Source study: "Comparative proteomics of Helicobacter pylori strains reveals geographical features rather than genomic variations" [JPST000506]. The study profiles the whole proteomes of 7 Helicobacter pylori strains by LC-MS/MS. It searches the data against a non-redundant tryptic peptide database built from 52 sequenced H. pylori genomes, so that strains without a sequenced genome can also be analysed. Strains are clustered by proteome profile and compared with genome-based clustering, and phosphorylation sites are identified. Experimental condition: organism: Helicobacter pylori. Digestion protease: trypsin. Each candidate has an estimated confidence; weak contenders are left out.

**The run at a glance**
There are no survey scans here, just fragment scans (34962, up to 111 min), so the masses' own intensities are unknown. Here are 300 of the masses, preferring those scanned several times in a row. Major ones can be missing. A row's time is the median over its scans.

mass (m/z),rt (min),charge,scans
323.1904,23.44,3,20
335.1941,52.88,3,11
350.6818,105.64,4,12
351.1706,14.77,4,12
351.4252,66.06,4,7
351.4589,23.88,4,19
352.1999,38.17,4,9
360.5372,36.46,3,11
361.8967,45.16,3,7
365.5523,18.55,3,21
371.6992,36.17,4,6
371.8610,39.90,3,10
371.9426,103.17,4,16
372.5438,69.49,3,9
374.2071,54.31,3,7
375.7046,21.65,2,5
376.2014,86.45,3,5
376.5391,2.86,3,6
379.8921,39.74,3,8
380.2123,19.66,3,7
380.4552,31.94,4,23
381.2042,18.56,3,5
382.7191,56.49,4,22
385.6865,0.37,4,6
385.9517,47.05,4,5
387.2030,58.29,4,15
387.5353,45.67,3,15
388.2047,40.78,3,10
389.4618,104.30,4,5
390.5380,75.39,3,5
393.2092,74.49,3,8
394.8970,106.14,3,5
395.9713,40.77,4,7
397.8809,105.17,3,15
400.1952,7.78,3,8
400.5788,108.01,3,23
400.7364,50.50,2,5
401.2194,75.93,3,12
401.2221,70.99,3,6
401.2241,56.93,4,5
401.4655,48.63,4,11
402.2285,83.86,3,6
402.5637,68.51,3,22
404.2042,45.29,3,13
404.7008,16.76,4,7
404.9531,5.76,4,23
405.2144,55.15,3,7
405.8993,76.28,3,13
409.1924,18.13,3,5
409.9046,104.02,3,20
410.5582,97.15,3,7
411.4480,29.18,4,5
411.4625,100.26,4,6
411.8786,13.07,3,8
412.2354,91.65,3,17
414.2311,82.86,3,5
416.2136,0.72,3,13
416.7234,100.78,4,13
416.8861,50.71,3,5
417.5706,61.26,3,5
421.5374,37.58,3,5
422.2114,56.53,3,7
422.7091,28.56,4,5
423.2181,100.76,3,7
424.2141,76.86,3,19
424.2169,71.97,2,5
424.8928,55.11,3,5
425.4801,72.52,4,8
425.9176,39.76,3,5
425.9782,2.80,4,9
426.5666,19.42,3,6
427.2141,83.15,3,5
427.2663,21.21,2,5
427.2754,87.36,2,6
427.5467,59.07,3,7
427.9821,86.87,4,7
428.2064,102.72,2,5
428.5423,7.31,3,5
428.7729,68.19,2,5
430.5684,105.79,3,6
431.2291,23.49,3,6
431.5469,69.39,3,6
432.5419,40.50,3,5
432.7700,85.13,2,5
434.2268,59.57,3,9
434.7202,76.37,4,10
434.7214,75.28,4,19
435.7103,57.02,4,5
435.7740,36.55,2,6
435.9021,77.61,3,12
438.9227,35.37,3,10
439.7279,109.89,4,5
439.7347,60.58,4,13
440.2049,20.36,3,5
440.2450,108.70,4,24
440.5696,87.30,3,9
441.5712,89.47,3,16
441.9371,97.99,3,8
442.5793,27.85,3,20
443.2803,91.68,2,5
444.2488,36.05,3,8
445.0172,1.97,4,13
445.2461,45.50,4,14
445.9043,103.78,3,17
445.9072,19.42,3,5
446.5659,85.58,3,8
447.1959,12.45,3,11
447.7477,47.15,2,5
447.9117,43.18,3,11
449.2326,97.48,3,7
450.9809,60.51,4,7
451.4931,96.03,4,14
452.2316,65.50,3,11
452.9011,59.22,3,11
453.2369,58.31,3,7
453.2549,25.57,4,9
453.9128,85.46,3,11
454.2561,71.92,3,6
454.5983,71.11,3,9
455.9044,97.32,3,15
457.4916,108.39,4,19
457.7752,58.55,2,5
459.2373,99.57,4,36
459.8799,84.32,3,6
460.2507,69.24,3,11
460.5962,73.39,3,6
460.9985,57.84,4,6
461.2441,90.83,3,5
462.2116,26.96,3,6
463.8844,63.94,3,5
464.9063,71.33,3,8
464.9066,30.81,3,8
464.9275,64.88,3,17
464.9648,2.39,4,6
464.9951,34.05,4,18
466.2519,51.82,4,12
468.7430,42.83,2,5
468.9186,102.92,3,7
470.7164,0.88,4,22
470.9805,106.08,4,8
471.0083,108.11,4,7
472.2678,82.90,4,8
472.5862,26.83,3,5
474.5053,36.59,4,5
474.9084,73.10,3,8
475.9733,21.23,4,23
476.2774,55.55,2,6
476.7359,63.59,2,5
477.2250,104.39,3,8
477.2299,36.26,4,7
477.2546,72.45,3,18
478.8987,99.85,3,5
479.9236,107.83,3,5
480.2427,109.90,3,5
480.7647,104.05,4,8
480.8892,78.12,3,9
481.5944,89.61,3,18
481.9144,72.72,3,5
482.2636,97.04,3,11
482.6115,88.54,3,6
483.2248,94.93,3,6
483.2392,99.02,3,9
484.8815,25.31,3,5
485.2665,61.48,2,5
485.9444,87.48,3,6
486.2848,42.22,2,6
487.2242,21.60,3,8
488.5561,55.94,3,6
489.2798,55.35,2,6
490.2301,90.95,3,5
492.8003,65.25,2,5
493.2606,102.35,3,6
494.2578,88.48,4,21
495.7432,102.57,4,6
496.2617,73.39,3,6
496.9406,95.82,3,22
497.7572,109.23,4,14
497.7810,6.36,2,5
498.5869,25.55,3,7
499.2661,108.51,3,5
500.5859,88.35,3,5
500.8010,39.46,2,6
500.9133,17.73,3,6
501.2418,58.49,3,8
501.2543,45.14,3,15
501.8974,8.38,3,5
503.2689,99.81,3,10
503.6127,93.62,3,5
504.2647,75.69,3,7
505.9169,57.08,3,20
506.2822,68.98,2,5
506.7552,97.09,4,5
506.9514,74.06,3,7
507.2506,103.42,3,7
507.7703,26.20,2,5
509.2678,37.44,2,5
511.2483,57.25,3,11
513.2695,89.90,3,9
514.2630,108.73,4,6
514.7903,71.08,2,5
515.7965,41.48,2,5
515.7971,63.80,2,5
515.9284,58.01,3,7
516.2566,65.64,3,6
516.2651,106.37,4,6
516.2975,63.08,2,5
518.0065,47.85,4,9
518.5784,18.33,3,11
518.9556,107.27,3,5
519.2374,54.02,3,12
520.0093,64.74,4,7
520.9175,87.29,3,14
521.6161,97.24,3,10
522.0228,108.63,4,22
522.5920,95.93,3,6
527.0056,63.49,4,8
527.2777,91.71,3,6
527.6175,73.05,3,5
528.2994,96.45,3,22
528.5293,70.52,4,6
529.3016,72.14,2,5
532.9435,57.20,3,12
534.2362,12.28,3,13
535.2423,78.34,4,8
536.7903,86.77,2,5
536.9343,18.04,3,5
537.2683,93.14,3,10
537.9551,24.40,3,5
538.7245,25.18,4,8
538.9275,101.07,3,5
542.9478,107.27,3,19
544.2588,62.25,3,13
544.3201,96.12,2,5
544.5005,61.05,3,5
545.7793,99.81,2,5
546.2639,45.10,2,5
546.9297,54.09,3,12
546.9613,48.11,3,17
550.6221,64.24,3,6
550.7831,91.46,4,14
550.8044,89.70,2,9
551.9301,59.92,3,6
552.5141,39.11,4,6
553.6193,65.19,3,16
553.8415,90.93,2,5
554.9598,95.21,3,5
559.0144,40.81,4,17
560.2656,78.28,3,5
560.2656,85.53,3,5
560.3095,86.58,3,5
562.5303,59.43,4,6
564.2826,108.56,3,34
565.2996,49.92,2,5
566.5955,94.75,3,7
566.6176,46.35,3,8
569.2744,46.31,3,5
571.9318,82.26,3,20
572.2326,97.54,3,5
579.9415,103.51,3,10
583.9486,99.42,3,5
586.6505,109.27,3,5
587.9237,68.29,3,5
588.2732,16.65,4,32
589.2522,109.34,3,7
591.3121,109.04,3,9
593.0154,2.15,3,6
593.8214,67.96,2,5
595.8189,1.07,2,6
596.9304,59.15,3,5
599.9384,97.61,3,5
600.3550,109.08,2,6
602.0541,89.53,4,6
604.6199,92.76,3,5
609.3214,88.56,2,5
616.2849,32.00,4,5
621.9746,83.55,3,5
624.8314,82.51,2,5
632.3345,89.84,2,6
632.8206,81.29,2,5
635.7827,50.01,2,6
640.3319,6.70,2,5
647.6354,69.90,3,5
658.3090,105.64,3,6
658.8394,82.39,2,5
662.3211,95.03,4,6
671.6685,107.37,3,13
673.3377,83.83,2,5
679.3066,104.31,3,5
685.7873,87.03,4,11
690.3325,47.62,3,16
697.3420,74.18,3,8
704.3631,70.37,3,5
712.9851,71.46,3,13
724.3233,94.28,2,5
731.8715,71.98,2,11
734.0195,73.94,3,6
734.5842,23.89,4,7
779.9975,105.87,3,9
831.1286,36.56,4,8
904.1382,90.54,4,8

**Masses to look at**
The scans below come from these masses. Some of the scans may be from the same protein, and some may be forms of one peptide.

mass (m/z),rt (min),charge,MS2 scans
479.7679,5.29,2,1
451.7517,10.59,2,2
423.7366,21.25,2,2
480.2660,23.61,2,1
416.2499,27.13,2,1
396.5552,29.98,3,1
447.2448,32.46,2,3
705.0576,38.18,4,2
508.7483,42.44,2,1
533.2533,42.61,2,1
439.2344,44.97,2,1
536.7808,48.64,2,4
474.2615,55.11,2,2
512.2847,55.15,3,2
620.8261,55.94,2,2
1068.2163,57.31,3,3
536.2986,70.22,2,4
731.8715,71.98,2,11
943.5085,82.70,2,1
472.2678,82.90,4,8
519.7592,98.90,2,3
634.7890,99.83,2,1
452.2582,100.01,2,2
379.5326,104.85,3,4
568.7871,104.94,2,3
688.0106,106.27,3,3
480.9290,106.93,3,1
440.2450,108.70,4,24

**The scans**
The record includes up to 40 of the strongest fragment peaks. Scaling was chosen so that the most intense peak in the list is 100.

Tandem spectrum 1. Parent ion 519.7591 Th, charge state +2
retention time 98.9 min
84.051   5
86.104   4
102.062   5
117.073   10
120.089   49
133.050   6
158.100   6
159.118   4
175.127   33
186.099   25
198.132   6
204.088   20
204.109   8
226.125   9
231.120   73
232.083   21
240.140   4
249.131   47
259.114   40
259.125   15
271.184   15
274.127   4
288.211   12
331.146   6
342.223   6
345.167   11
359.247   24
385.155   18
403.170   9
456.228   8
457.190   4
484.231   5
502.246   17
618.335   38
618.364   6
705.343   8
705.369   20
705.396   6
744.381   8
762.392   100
Annotation:
| m/z | ion |
|---|---|
| 359.25 | y_3 |
| 618.34 | y_5 |
| 705.37 | y_6 |
| 762.39 | y_7 |
| 502.25 | y_4-NH3 |
| 744.38 | y_7-H2O |
| 331.15 | internal-VC(+57.02)A |
ID: EFGSVC(+57.02)ALR
Conf.: near certain
Close rivals: none close

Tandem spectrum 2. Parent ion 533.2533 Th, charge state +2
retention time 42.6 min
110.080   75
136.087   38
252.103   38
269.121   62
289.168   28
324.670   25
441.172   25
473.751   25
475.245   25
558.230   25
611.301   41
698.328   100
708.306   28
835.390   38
Annotation:
| m/z | ion |
|---|---|
| 611.30 | y_5 |
| 698.33 | y_6 |
| 835.39 | y_7 |
ID: VMHSAMSFR
Conf.: very likely
Close rivals: none close

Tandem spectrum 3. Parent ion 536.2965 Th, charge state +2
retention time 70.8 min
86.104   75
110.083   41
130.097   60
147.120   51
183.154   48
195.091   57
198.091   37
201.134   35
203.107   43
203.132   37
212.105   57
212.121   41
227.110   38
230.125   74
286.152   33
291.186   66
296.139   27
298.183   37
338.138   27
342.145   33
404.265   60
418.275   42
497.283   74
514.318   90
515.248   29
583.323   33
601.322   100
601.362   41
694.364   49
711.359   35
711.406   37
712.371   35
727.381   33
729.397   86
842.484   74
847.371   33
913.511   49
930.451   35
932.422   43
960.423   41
Annotation:
| m/z | ion |
|---|---|
| 601.32 | y_5 |
| 729.40 | y_6 |
| 842.48 | y_7 |
| 913.51 | y_8 |
| 286.15 | y_2-H2O |
| 583.32 | y_5-H2O |
| 712.37 | y_6-NH3 |
| 212.11 | b_3-H2O |
ID: ASALQSPLER
Conf.: very likely
Close rivals: none close

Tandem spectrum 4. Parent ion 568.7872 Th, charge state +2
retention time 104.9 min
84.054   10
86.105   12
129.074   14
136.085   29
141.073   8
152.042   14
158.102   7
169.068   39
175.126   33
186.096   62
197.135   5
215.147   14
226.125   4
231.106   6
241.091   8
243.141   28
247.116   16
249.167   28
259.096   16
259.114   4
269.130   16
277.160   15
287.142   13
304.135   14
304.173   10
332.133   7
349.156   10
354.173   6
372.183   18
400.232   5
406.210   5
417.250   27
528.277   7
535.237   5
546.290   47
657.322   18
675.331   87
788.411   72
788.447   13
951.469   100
Annotation:
| m/z | ion |
|---|---|
| 417.25 | y_3 |
| 546.29 | y_4 |
| 675.33 | y_5 |
| 788.41 | y_6 |
| 951.47 | y_7 |
| 349.16 | b_3 |
| 528.28 | y_4-H2O |
| 657.32 | y_5-H2O |
| 535.24 | internal-YLEE |
ID: GQYLEEIER
Conf.: near certain
Close rivals: none close

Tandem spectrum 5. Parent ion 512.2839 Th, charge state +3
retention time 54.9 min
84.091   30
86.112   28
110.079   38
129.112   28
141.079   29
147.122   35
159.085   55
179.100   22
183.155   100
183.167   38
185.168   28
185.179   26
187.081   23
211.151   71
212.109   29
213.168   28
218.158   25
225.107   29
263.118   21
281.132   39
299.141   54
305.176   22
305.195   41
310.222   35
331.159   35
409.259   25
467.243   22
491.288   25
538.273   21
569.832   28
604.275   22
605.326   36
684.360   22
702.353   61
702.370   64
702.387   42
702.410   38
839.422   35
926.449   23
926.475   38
Annotation:
| m/z | ion |
|---|---|
| 305.18 | y_3 |
| 491.29 | y_5 |
| 605.33 | y_6 |
| 702.37 | y_7 |
| 839.42 | y_8 |
| 926.48 | y_9 |
| 684.36 | y_7-H2O |
ID: GEPIVISHPNSVSAK
Conf.: very likely
Close rivals: none close

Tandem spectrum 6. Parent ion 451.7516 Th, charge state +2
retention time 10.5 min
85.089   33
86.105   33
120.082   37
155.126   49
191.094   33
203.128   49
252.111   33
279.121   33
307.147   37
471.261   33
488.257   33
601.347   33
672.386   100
Annotation:
| m/z | ion |
|---|---|
| 488.26 | y_4 |
| 601.35 | y_5 |
| 672.39 | y_6 |
ID: VMAINQAR
Conf.: very likely
Close rivals: none close

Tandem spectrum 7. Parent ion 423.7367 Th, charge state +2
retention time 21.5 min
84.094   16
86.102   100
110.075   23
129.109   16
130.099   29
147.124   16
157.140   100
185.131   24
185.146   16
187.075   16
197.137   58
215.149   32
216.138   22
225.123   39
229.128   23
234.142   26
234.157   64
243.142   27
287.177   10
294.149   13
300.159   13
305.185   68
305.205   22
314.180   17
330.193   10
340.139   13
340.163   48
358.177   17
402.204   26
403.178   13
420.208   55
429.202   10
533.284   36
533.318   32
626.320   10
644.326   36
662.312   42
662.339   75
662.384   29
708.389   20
Annotation:
| m/z | ion |
|---|---|
| 234.14 | y_2 |
| 305.19 | y_3 |
| 420.21 | y_4 |
| 533.28 | y_5 |
| 662.34 | y_6 |
| 185.13 | b_2 |
| 216.14 | y_2-H2O |
| 287.18 | y_3-H2O |
| 402.20 | y_4-H2O |
| 403.18 | y_4-NH3 |
| 644.33 | y_6-H2O |
| 429.20 | internal-EIDA |
ID: ALEIDASK
Conf.: near certain
Close rivals: none close

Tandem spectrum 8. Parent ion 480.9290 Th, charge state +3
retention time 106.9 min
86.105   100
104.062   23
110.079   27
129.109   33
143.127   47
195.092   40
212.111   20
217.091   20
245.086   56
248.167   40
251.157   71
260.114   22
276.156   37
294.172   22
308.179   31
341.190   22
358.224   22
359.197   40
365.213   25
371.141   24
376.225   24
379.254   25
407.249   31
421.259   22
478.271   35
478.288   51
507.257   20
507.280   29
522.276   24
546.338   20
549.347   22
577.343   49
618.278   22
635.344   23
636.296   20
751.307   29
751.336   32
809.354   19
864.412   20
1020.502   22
Annotation:
| m/z | ion |
|---|---|
| 376.23 | y_3 |
| 507.26 | y_4 |
| 636.30 | y_5 |
| 751.34 | y_6 |
| 864.41 | y_7 |
| 1020.50 | y_9 |
| 421.26 | b_4 |
| 478.27 | b_5 |
| 577.34 | b_6 |
| 359.20 | y_3-NH3 |
| 549.35 | a_6 |
ID: AVIHGVIDEMQTK
Conf.: near certain
Close rivals: none close

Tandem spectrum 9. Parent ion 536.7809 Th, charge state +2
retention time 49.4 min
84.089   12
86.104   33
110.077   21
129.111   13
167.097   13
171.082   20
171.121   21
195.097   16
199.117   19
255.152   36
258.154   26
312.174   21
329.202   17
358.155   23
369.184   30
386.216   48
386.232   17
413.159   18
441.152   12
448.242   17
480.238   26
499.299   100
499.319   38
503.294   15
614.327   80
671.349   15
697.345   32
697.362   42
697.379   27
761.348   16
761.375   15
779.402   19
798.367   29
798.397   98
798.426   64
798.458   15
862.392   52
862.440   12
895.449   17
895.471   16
Annotation:
| m/z | ion |
|---|---|
| 386.22 | y_4 |
| 499.30 | y_5 |
| 614.33 | y_6 |
| 761.35 | y_7 |
| 480.24 | y_9++ |
| 369.18 | y_4-NH3 |
| 697.36 | y_7-CH4SO |
| 895.47 | y_9-CH4SO |
ID: LPTM(+15.99)DIGGPR
Conf.: near certain
Close rivals: none close

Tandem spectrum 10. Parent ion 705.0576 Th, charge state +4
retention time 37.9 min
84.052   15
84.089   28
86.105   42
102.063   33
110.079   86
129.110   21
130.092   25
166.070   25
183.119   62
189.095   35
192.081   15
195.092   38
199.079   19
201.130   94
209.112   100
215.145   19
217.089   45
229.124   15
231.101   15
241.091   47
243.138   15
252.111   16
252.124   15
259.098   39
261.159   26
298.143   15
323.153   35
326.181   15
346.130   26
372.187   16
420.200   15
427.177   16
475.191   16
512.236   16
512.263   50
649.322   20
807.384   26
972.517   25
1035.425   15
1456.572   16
Annotation:
| m/z | ion |
|---|---|
| 261.16 | y_3 |
| 512.26 | y_6 |
| 649.32 | y_7 |
| 1456.57 | y_16 |
| 298.14 | b_3-H2O |
| 427.18 | b_4-H2O |
ID: EVSEEEILASHHSGGTGC(+57.02)C(+57.02)GAHGGHGGK
Conf.: toss-up
Close rivals: none close

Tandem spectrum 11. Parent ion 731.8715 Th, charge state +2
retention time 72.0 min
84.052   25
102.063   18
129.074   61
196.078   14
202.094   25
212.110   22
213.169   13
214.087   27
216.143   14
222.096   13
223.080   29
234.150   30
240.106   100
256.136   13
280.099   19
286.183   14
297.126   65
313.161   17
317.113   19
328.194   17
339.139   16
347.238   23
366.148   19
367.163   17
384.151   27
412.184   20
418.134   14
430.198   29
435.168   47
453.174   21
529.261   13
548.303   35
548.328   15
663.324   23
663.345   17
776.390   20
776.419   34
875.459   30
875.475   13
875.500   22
Annotation:
| m/z | ion |
|---|---|
| 548.30 | y_5 |
| 663.32 | y_6 |
| 776.42 | y_7 |
| 875.48 | y_8 |
| 384.15 | b_4-H2O |
ID: EQGSSVVLDSNISK
Conf.: very likely
Close rivals: none close

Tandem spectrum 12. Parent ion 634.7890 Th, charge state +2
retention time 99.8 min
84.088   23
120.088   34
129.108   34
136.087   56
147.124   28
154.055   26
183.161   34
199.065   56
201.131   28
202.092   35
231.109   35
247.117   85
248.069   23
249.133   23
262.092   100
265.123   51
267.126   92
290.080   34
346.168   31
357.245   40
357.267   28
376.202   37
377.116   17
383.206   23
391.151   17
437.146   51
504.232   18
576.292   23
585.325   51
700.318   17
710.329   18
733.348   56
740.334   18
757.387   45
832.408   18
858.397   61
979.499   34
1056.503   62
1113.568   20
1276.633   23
Annotation:
| m/z | ion |
|---|---|
| 357.25 | y_3 |
| 733.35 | y_6 |
| 832.41 | y_7 |
| 979.50 | y_8 |
| 290.08 | b_2 |
| 437.15 | b_3 |
ID: C(+57.02)EFVSC(+57.02)EPLK
Conf.: very likely
Close rivals: none close

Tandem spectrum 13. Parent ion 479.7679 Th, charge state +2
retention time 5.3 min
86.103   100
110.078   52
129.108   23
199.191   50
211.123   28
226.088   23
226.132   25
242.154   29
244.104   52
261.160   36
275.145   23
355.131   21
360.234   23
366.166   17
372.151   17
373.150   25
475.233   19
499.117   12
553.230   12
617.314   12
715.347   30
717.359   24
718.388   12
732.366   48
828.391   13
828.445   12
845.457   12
Annotation: none
ID: no peptide assigned

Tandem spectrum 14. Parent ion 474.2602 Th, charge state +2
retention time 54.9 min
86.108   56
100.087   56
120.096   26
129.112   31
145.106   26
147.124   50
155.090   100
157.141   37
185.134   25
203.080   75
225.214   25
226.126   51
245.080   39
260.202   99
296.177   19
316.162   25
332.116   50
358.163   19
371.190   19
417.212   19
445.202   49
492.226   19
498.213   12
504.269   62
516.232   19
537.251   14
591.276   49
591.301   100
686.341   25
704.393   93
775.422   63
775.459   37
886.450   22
Annotation:
| m/z | ion |
|---|---|
| 260.20 | y_2 |
| 504.27 | y_4 |
| 591.30 | y_5 |
| 704.39 | y_6 |
| 775.42 | y_7 |
| 358.16 | internal-DEL |
ID: ATALSDELK
Conf.: near certain
Close rivals: none close

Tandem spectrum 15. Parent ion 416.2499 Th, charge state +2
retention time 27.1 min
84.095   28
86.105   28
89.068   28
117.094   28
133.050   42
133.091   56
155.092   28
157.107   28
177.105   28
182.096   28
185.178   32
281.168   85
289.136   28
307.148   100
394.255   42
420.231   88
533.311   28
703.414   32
Annotation:
| m/z | ion |
|---|---|
| 307.15 | y_2 |
| 420.23 | y_3 |
| 533.31 | y_4 |
| 703.41 | y_6 |
ID: QAVLLC(+57.02)K
Conf.: near certain
Close rivals: none close

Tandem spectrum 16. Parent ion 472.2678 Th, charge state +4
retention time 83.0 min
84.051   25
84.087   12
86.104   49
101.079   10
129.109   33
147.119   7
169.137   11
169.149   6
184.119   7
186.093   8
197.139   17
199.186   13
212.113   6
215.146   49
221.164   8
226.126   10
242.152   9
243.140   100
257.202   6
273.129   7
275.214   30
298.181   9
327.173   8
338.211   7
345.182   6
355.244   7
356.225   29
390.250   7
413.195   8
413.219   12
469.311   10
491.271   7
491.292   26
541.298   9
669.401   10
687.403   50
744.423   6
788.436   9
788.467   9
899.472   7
Annotation:
| m/z | ion |
|---|---|
| 275.21 | y_2 |
| 491.29 | y_4 |
| 788.47 | y_7 |
| 243.14 | b_2 |
| 356.23 | b_3 |
| 469.31 | b_4 |
| 257.20 | y_2-H2O |
| 669.40 | y_6-H2O |
| 338.21 | b_3-H2O |
| 215.15 | a_2 |
| 298.18 | internal-TPV |
| 327.17 | internal-QTP |
| 345.18 | internal-TDK |
ID: IEIIQTSNAQTPVTDKK
Conf.: toss-up
Close rivals: IEILQTSNAQTPVTDKK - toss-up
I/L variants: identical fragment masses.

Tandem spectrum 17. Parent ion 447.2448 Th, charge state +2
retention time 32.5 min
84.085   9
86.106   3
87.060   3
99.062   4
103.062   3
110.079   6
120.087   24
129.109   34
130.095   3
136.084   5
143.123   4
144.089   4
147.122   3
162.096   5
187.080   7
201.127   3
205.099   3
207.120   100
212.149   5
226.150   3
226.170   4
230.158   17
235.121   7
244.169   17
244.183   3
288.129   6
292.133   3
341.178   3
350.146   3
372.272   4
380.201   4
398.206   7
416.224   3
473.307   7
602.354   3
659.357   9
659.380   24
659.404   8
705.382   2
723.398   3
Annotation:
| m/z | ion |
|---|---|
| 244.17 | y_2 |
| 372.27 | y_3 |
| 473.31 | y_4 |
| 602.35 | y_5 |
| 659.38 | y_6 |
| 292.13 | b_3 |
ID: SFGETKPK
Conf.: likely
Close rivals: none close

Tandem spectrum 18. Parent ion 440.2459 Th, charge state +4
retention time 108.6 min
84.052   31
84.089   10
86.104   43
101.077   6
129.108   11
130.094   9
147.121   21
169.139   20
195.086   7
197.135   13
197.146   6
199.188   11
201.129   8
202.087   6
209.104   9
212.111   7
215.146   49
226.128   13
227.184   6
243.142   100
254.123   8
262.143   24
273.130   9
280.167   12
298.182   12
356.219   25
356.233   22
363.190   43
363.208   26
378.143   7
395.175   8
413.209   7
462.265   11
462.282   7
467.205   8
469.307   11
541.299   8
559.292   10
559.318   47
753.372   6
Annotation:
| m/z | ion |
|---|---|
| 262.14 | y_2 |
| 363.19 | y_3 |
| 462.27 | y_4 |
| 559.32 | y_5 |
| 356.22 | b_3 |
| 469.31 | b_4 |
| 541.30 | y_5-H2O |
| 215.15 | a_2 |
| 280.17 | internal-TPV-H2O |
| 298.18 | internal-TPV |
| 413.21 | internal-PVTD |
ID: IEIIQTSNAQTPVTDK
Conf.: toss-up
Close rivals: IEILQTSNAQTPVTDK - toss-up
I/L variants: identical fragment masses.

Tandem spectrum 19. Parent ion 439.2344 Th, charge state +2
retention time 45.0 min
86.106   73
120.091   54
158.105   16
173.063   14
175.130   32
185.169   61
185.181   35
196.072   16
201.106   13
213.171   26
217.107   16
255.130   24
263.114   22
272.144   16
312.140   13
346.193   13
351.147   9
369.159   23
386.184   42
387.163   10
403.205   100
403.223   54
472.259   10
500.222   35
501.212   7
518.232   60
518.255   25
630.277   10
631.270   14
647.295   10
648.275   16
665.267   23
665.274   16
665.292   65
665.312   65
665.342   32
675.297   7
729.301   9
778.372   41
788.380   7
Annotation:
| m/z | ion |
|---|---|
| 403.21 | y_4 |
| 518.23 | y_5 |
| 665.29 | y_6 |
| 778.37 | y_7 |
| 386.18 | y_4-NH3 |
| 500.22 | y_5-H2O |
| 501.21 | y_5-NH3 |
| 647.30 | y_6-H2O |
| 648.28 | y_6-NH3 |
ID: VLFDGGNR
Conf.: near certain
Close rivals: none close

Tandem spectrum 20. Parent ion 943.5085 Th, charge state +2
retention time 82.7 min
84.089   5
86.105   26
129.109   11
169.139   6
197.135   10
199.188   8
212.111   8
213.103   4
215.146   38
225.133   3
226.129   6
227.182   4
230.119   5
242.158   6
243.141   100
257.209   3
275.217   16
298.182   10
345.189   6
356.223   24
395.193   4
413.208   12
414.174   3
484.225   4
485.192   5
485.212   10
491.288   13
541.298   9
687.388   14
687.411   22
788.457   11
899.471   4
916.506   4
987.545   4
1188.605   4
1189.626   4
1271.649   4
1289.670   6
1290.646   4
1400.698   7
Annotation:
| m/z | ion |
|---|---|
| 491.29 | y_4 |
| 687.41 | y_6 |
| 788.46 | y_7 |
| 916.51 | y_8 |
| 987.55 | y_9 |
| 1188.61 | y_11 |
| 1289.67 | y_12 |
| 356.22 | b_3 |
| 899.47 | b_8 |
| 1271.65 | y_12-H2O |
| 1400.70 | y_13-NH3 |
| 541.30 | internal-PVTDK |
ID: IEIIQTSNAQTPVTDKK
Conf.: toss-up
Close rivals: IEILQTSNAQTPVTDKK - toss-up
I/L variants: identical fragment masses.

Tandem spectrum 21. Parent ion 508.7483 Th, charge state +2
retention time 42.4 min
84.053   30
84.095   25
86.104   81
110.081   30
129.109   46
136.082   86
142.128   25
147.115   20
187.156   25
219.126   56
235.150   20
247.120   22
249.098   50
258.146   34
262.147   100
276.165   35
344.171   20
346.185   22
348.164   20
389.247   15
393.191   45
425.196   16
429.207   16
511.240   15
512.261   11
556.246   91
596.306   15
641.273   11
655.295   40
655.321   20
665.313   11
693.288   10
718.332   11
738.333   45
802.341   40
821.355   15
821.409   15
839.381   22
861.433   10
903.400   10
Annotation:
| m/z | ion |
|---|---|
| 147.12 | y_1 |
| 556.25 | y_4 |
| 655.32 | y_5 |
| 802.34 | y_6 |
| 903.40 | y_7 |
| 344.17 | b_3-H2O |
ID: LTM(+15.99)VYMDK
Conf.: very likely
Close rivals: none close

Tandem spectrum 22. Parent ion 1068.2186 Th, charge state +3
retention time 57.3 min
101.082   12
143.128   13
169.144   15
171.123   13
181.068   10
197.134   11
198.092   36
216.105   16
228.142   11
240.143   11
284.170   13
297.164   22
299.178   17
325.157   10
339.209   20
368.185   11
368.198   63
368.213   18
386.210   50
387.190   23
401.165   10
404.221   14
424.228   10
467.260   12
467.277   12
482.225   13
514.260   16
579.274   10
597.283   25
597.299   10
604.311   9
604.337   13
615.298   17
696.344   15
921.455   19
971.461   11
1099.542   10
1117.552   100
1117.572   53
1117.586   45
Annotation:
| m/z | ion |
|---|---|
| 404.22 | y_3 |
| 604.34 | y_5 |
| 921.46 | y_8 |
| 1117.57 | y_10 |
| 386.21 | y_3-H2O |
| 387.19 | y_3-NH3 |
| 1099.54 | y_10-H2O |
| 615.30 | internal-PVSTET |
ID: HNM(+15.99)DKETVAGDVSAKTVQSAPVSTETVQEK
Conf.: toss-up
Close rivals: none close

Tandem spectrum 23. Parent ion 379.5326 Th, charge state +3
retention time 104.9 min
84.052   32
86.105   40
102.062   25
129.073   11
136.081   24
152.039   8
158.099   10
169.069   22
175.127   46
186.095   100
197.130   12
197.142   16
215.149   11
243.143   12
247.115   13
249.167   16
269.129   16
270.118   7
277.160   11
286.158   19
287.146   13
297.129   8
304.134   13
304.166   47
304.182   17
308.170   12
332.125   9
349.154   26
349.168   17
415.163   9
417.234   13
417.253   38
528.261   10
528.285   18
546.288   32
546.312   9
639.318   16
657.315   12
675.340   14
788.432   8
The same neutral mass as scan 4, in a different charge state and at about the same time. The peaks in common include that scan's b_3, y_3, y_4 and y_5.
Annotation:
| m/z | ion |
|---|---|
| 304.17 | y_2 |
| 417.25 | y_3 |
| 546.29 | y_4 |
| 675.34 | y_5 |
| 788.43 | y_6 |
| 349.15 | b_3 |
| 286.16 | y_2-H2O |
| 528.29 | y_4-H2O |
| 657.32 | y_5-H2O |
| 332.13 | b_3-NH3 |
ID: GQYLEEIER
Conf.: near certain
Close rivals: none close

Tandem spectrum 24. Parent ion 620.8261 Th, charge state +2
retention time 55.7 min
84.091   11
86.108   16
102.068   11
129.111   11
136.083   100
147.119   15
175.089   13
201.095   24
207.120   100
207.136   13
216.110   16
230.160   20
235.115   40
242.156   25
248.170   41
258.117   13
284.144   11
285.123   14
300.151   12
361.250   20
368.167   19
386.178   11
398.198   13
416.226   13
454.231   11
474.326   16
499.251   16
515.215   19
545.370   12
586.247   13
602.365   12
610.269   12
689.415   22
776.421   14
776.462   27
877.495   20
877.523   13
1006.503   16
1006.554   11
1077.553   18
Annotation:
| m/z | ion |
|---|---|
| 361.25 | y_3 |
| 474.33 | y_4 |
| 545.37 | y_5 |
| 689.42 | y_7 |
| 776.46 | y_8 |
| 877.50 | y_9 |
| 1006.55 | y_10 |
ID: YAETSSGALLTK
Conf.: near certain
Close rivals: none close

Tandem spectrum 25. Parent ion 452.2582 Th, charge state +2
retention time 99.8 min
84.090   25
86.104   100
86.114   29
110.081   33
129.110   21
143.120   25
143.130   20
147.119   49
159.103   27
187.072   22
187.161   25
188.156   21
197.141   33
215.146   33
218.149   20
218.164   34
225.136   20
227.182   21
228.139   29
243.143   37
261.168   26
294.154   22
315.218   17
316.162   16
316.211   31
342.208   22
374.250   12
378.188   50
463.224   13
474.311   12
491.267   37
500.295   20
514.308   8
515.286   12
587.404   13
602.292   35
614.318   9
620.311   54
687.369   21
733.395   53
Annotation:
| m/z | ion |
|---|---|
| 218.15 | y_2 |
| 491.27 | y_4 |
| 620.31 | y_5 |
| 733.40 | y_6 |
| 143.12 | a_2 |
ID: GIIELC(+57.02)AK
Conf.: near certain
Close rivals: none close

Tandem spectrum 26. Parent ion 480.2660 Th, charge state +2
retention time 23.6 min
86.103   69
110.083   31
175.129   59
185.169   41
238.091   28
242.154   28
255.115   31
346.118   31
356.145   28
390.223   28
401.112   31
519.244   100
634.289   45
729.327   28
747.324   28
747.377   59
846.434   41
Annotation:
| m/z | ion |
|---|---|
| 519.24 | y_4 |
| 634.29 | y_5 |
| 747.38 | y_6 |
| 846.43 | y_7 |
ID: IVIDETNR
Conf.: near certain
Close rivals: none close

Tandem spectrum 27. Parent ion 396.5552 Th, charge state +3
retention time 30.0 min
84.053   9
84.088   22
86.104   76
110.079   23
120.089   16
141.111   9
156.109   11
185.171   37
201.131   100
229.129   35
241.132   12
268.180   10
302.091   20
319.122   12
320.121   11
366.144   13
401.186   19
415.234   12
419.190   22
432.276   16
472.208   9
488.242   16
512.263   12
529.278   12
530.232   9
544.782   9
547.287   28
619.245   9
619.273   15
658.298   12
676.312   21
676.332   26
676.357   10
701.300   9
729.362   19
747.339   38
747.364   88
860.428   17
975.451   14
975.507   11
Annotation:
| m/z | ion |
|---|---|
| 547.29 | y_4 |
| 676.33 | y_5 |
| 747.36 | y_6 |
| 488.24 | y_8++ |
| 544.78 | y_9++ |
| 415.23 | y_3-NH3 |
| 529.28 | y_4-H2O |
| 729.36 | y_6-H2O |
| 512.26 | b_9-H2O++ |
ID: VIDIAEDREK
Conf.: near certain
Close rivals: none close

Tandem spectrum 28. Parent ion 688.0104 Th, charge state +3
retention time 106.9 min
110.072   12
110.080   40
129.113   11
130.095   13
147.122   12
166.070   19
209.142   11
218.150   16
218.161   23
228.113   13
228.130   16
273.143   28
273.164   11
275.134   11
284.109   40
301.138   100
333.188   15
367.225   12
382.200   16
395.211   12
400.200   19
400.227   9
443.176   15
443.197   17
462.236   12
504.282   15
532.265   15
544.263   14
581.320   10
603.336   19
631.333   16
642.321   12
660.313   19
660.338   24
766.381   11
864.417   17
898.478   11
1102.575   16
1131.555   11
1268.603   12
Annotation:
| m/z | ion |
|---|---|
| 218.15 | y_2 |
| 660.31 | y_6 |
| 864.42 | y_8 |
| 1131.56 | y_11 |
| 1268.60 | y_12 |
| 400.20 | b_3 |
| 642.32 | y_6-H2O |
| 110.07 | immonium H |
ID: YHVSGLHHGPIGFPTEDAK
Conf.: very likely
Close rivals: none close

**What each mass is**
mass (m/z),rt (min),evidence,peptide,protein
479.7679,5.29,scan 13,unlabelled,-
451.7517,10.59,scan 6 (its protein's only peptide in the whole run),VMAINQAR,Dihydroorotase (A0AB74KLT3) (rests on one peptide)
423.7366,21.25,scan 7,ALEIDASK,ABC transporter substrate-binding protein (A0AAE7TS00)
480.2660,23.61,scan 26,IVIDETNR,cagE
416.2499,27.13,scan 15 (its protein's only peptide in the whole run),QAVLLC(+57.02)K,bioA (rests on one peptide)
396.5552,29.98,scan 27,VIDIAEDREK,carB
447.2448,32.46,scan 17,SFGETKPK (uncertain),"Peptidoglycan-binding protein (A0A1Q9JC45), if the peptide is right"
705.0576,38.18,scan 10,EVSEEEILASHHSGGTGC(+57.02)C(+57.02)GAHGGHGGK (uncertain),"Peptidyl-prolyl cis-trans isomerase (A0ABD7CCZ6), if the peptide is right"
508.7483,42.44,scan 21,LTM(+15.99)VYMDK,cagE
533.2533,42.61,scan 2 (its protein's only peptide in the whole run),VMHSAMSFR,Protein hydE (A0AAE7ASX4) (rests on one peptide)
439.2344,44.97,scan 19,VLFDGGNR,cagE
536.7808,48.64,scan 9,LPTM(+15.99)DIGGPR,ABC transporter substrate-binding protein (A0AAE7TS00)
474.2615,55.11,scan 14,ATALSDELK,sodB
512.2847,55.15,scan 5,GEPIVISHPNSVSAK,mrp
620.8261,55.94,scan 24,YAETSSGALLTK,nhaA
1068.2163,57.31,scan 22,HNM(+15.99)DKETVAGDVSAKTVQSAPVSTETVQEK (uncertain),"Peptidoglycan-binding protein (A0A1Q9JC45), if the peptide is right"
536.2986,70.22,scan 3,ASALQSPLER,nhaA
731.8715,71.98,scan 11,EQGSSVVLDSNISK,Peptidyl-prolyl cis-trans isomerase (A0ABD7CCZ6)
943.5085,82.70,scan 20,IEIIQTSNAQTPVTDKK (I or L uncertain),sodB
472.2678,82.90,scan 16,IEIIQTSNAQTPVTDKK (I or L uncertain),sodB
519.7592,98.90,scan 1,EFGSVC(+57.02)ALR,Uncharacterized protein (A0A7G1HNH2)
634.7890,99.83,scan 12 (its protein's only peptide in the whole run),C(+57.02)EFVSC(+57.02)EPLK,SAM-dependent methyltransferase (A0A377RVJ2) (rests on one peptide)
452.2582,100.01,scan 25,GIIELC(+57.02)AK,a variant or close relative of tyrS
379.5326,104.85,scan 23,GQYLEEIER,2-oxoglutarate synthase subunit alpha (A0ABD7CBN9)
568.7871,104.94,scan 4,GQYLEEIER,2-oxoglutarate synthase subunit alpha (A0ABD7CBN9)
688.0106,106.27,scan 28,YHVSGLHHGPIGFPTEDAK,2-oxoglutarate synthase subunit alpha (A0ABD7CBN9)
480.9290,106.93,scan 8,AVIHGVIDEMQTK,Outer membrane protein (A0A1Q9JBZ5)
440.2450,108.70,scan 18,IEIIQTSNAQTPVTDK (I or L uncertain),sodB

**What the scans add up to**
- Scans 3 and 24: 2 peptides of Na(+)/H(+) antiporter NhaA (nhaA, A0A7G1HLE0). These scans cover residues 276-287 and 300-309 of its 449 residues.
- Scans 4, 23 and 28: 2 peptides of 2-oxoglutarate synthase subunit alpha (HGK51_02895, A0ABD7CBN9). These scans cover residues 226-244 and 338-346 of its 375 residues.
- Scans 7 and 9: 2 peptides of ABC transporter substrate-binding protein (HG562_07875, A0AAE7TS00). These scans cover residues 159-166 and 277-286 of its 333 residues.
- Scans 14, 16, 18 and 20: 3 peptides of Superoxide dismutase [Fe] (sodB, P43312). These scans cover residues 84-92 and 133-149 of its 213 residues.
- Scans 19, 21 and 26: 3 peptides of Type IV secretion system protein CagE (cagE, Q48252). These scans cover residues 45-52, 232-239 and 632-639 of its 983 residues.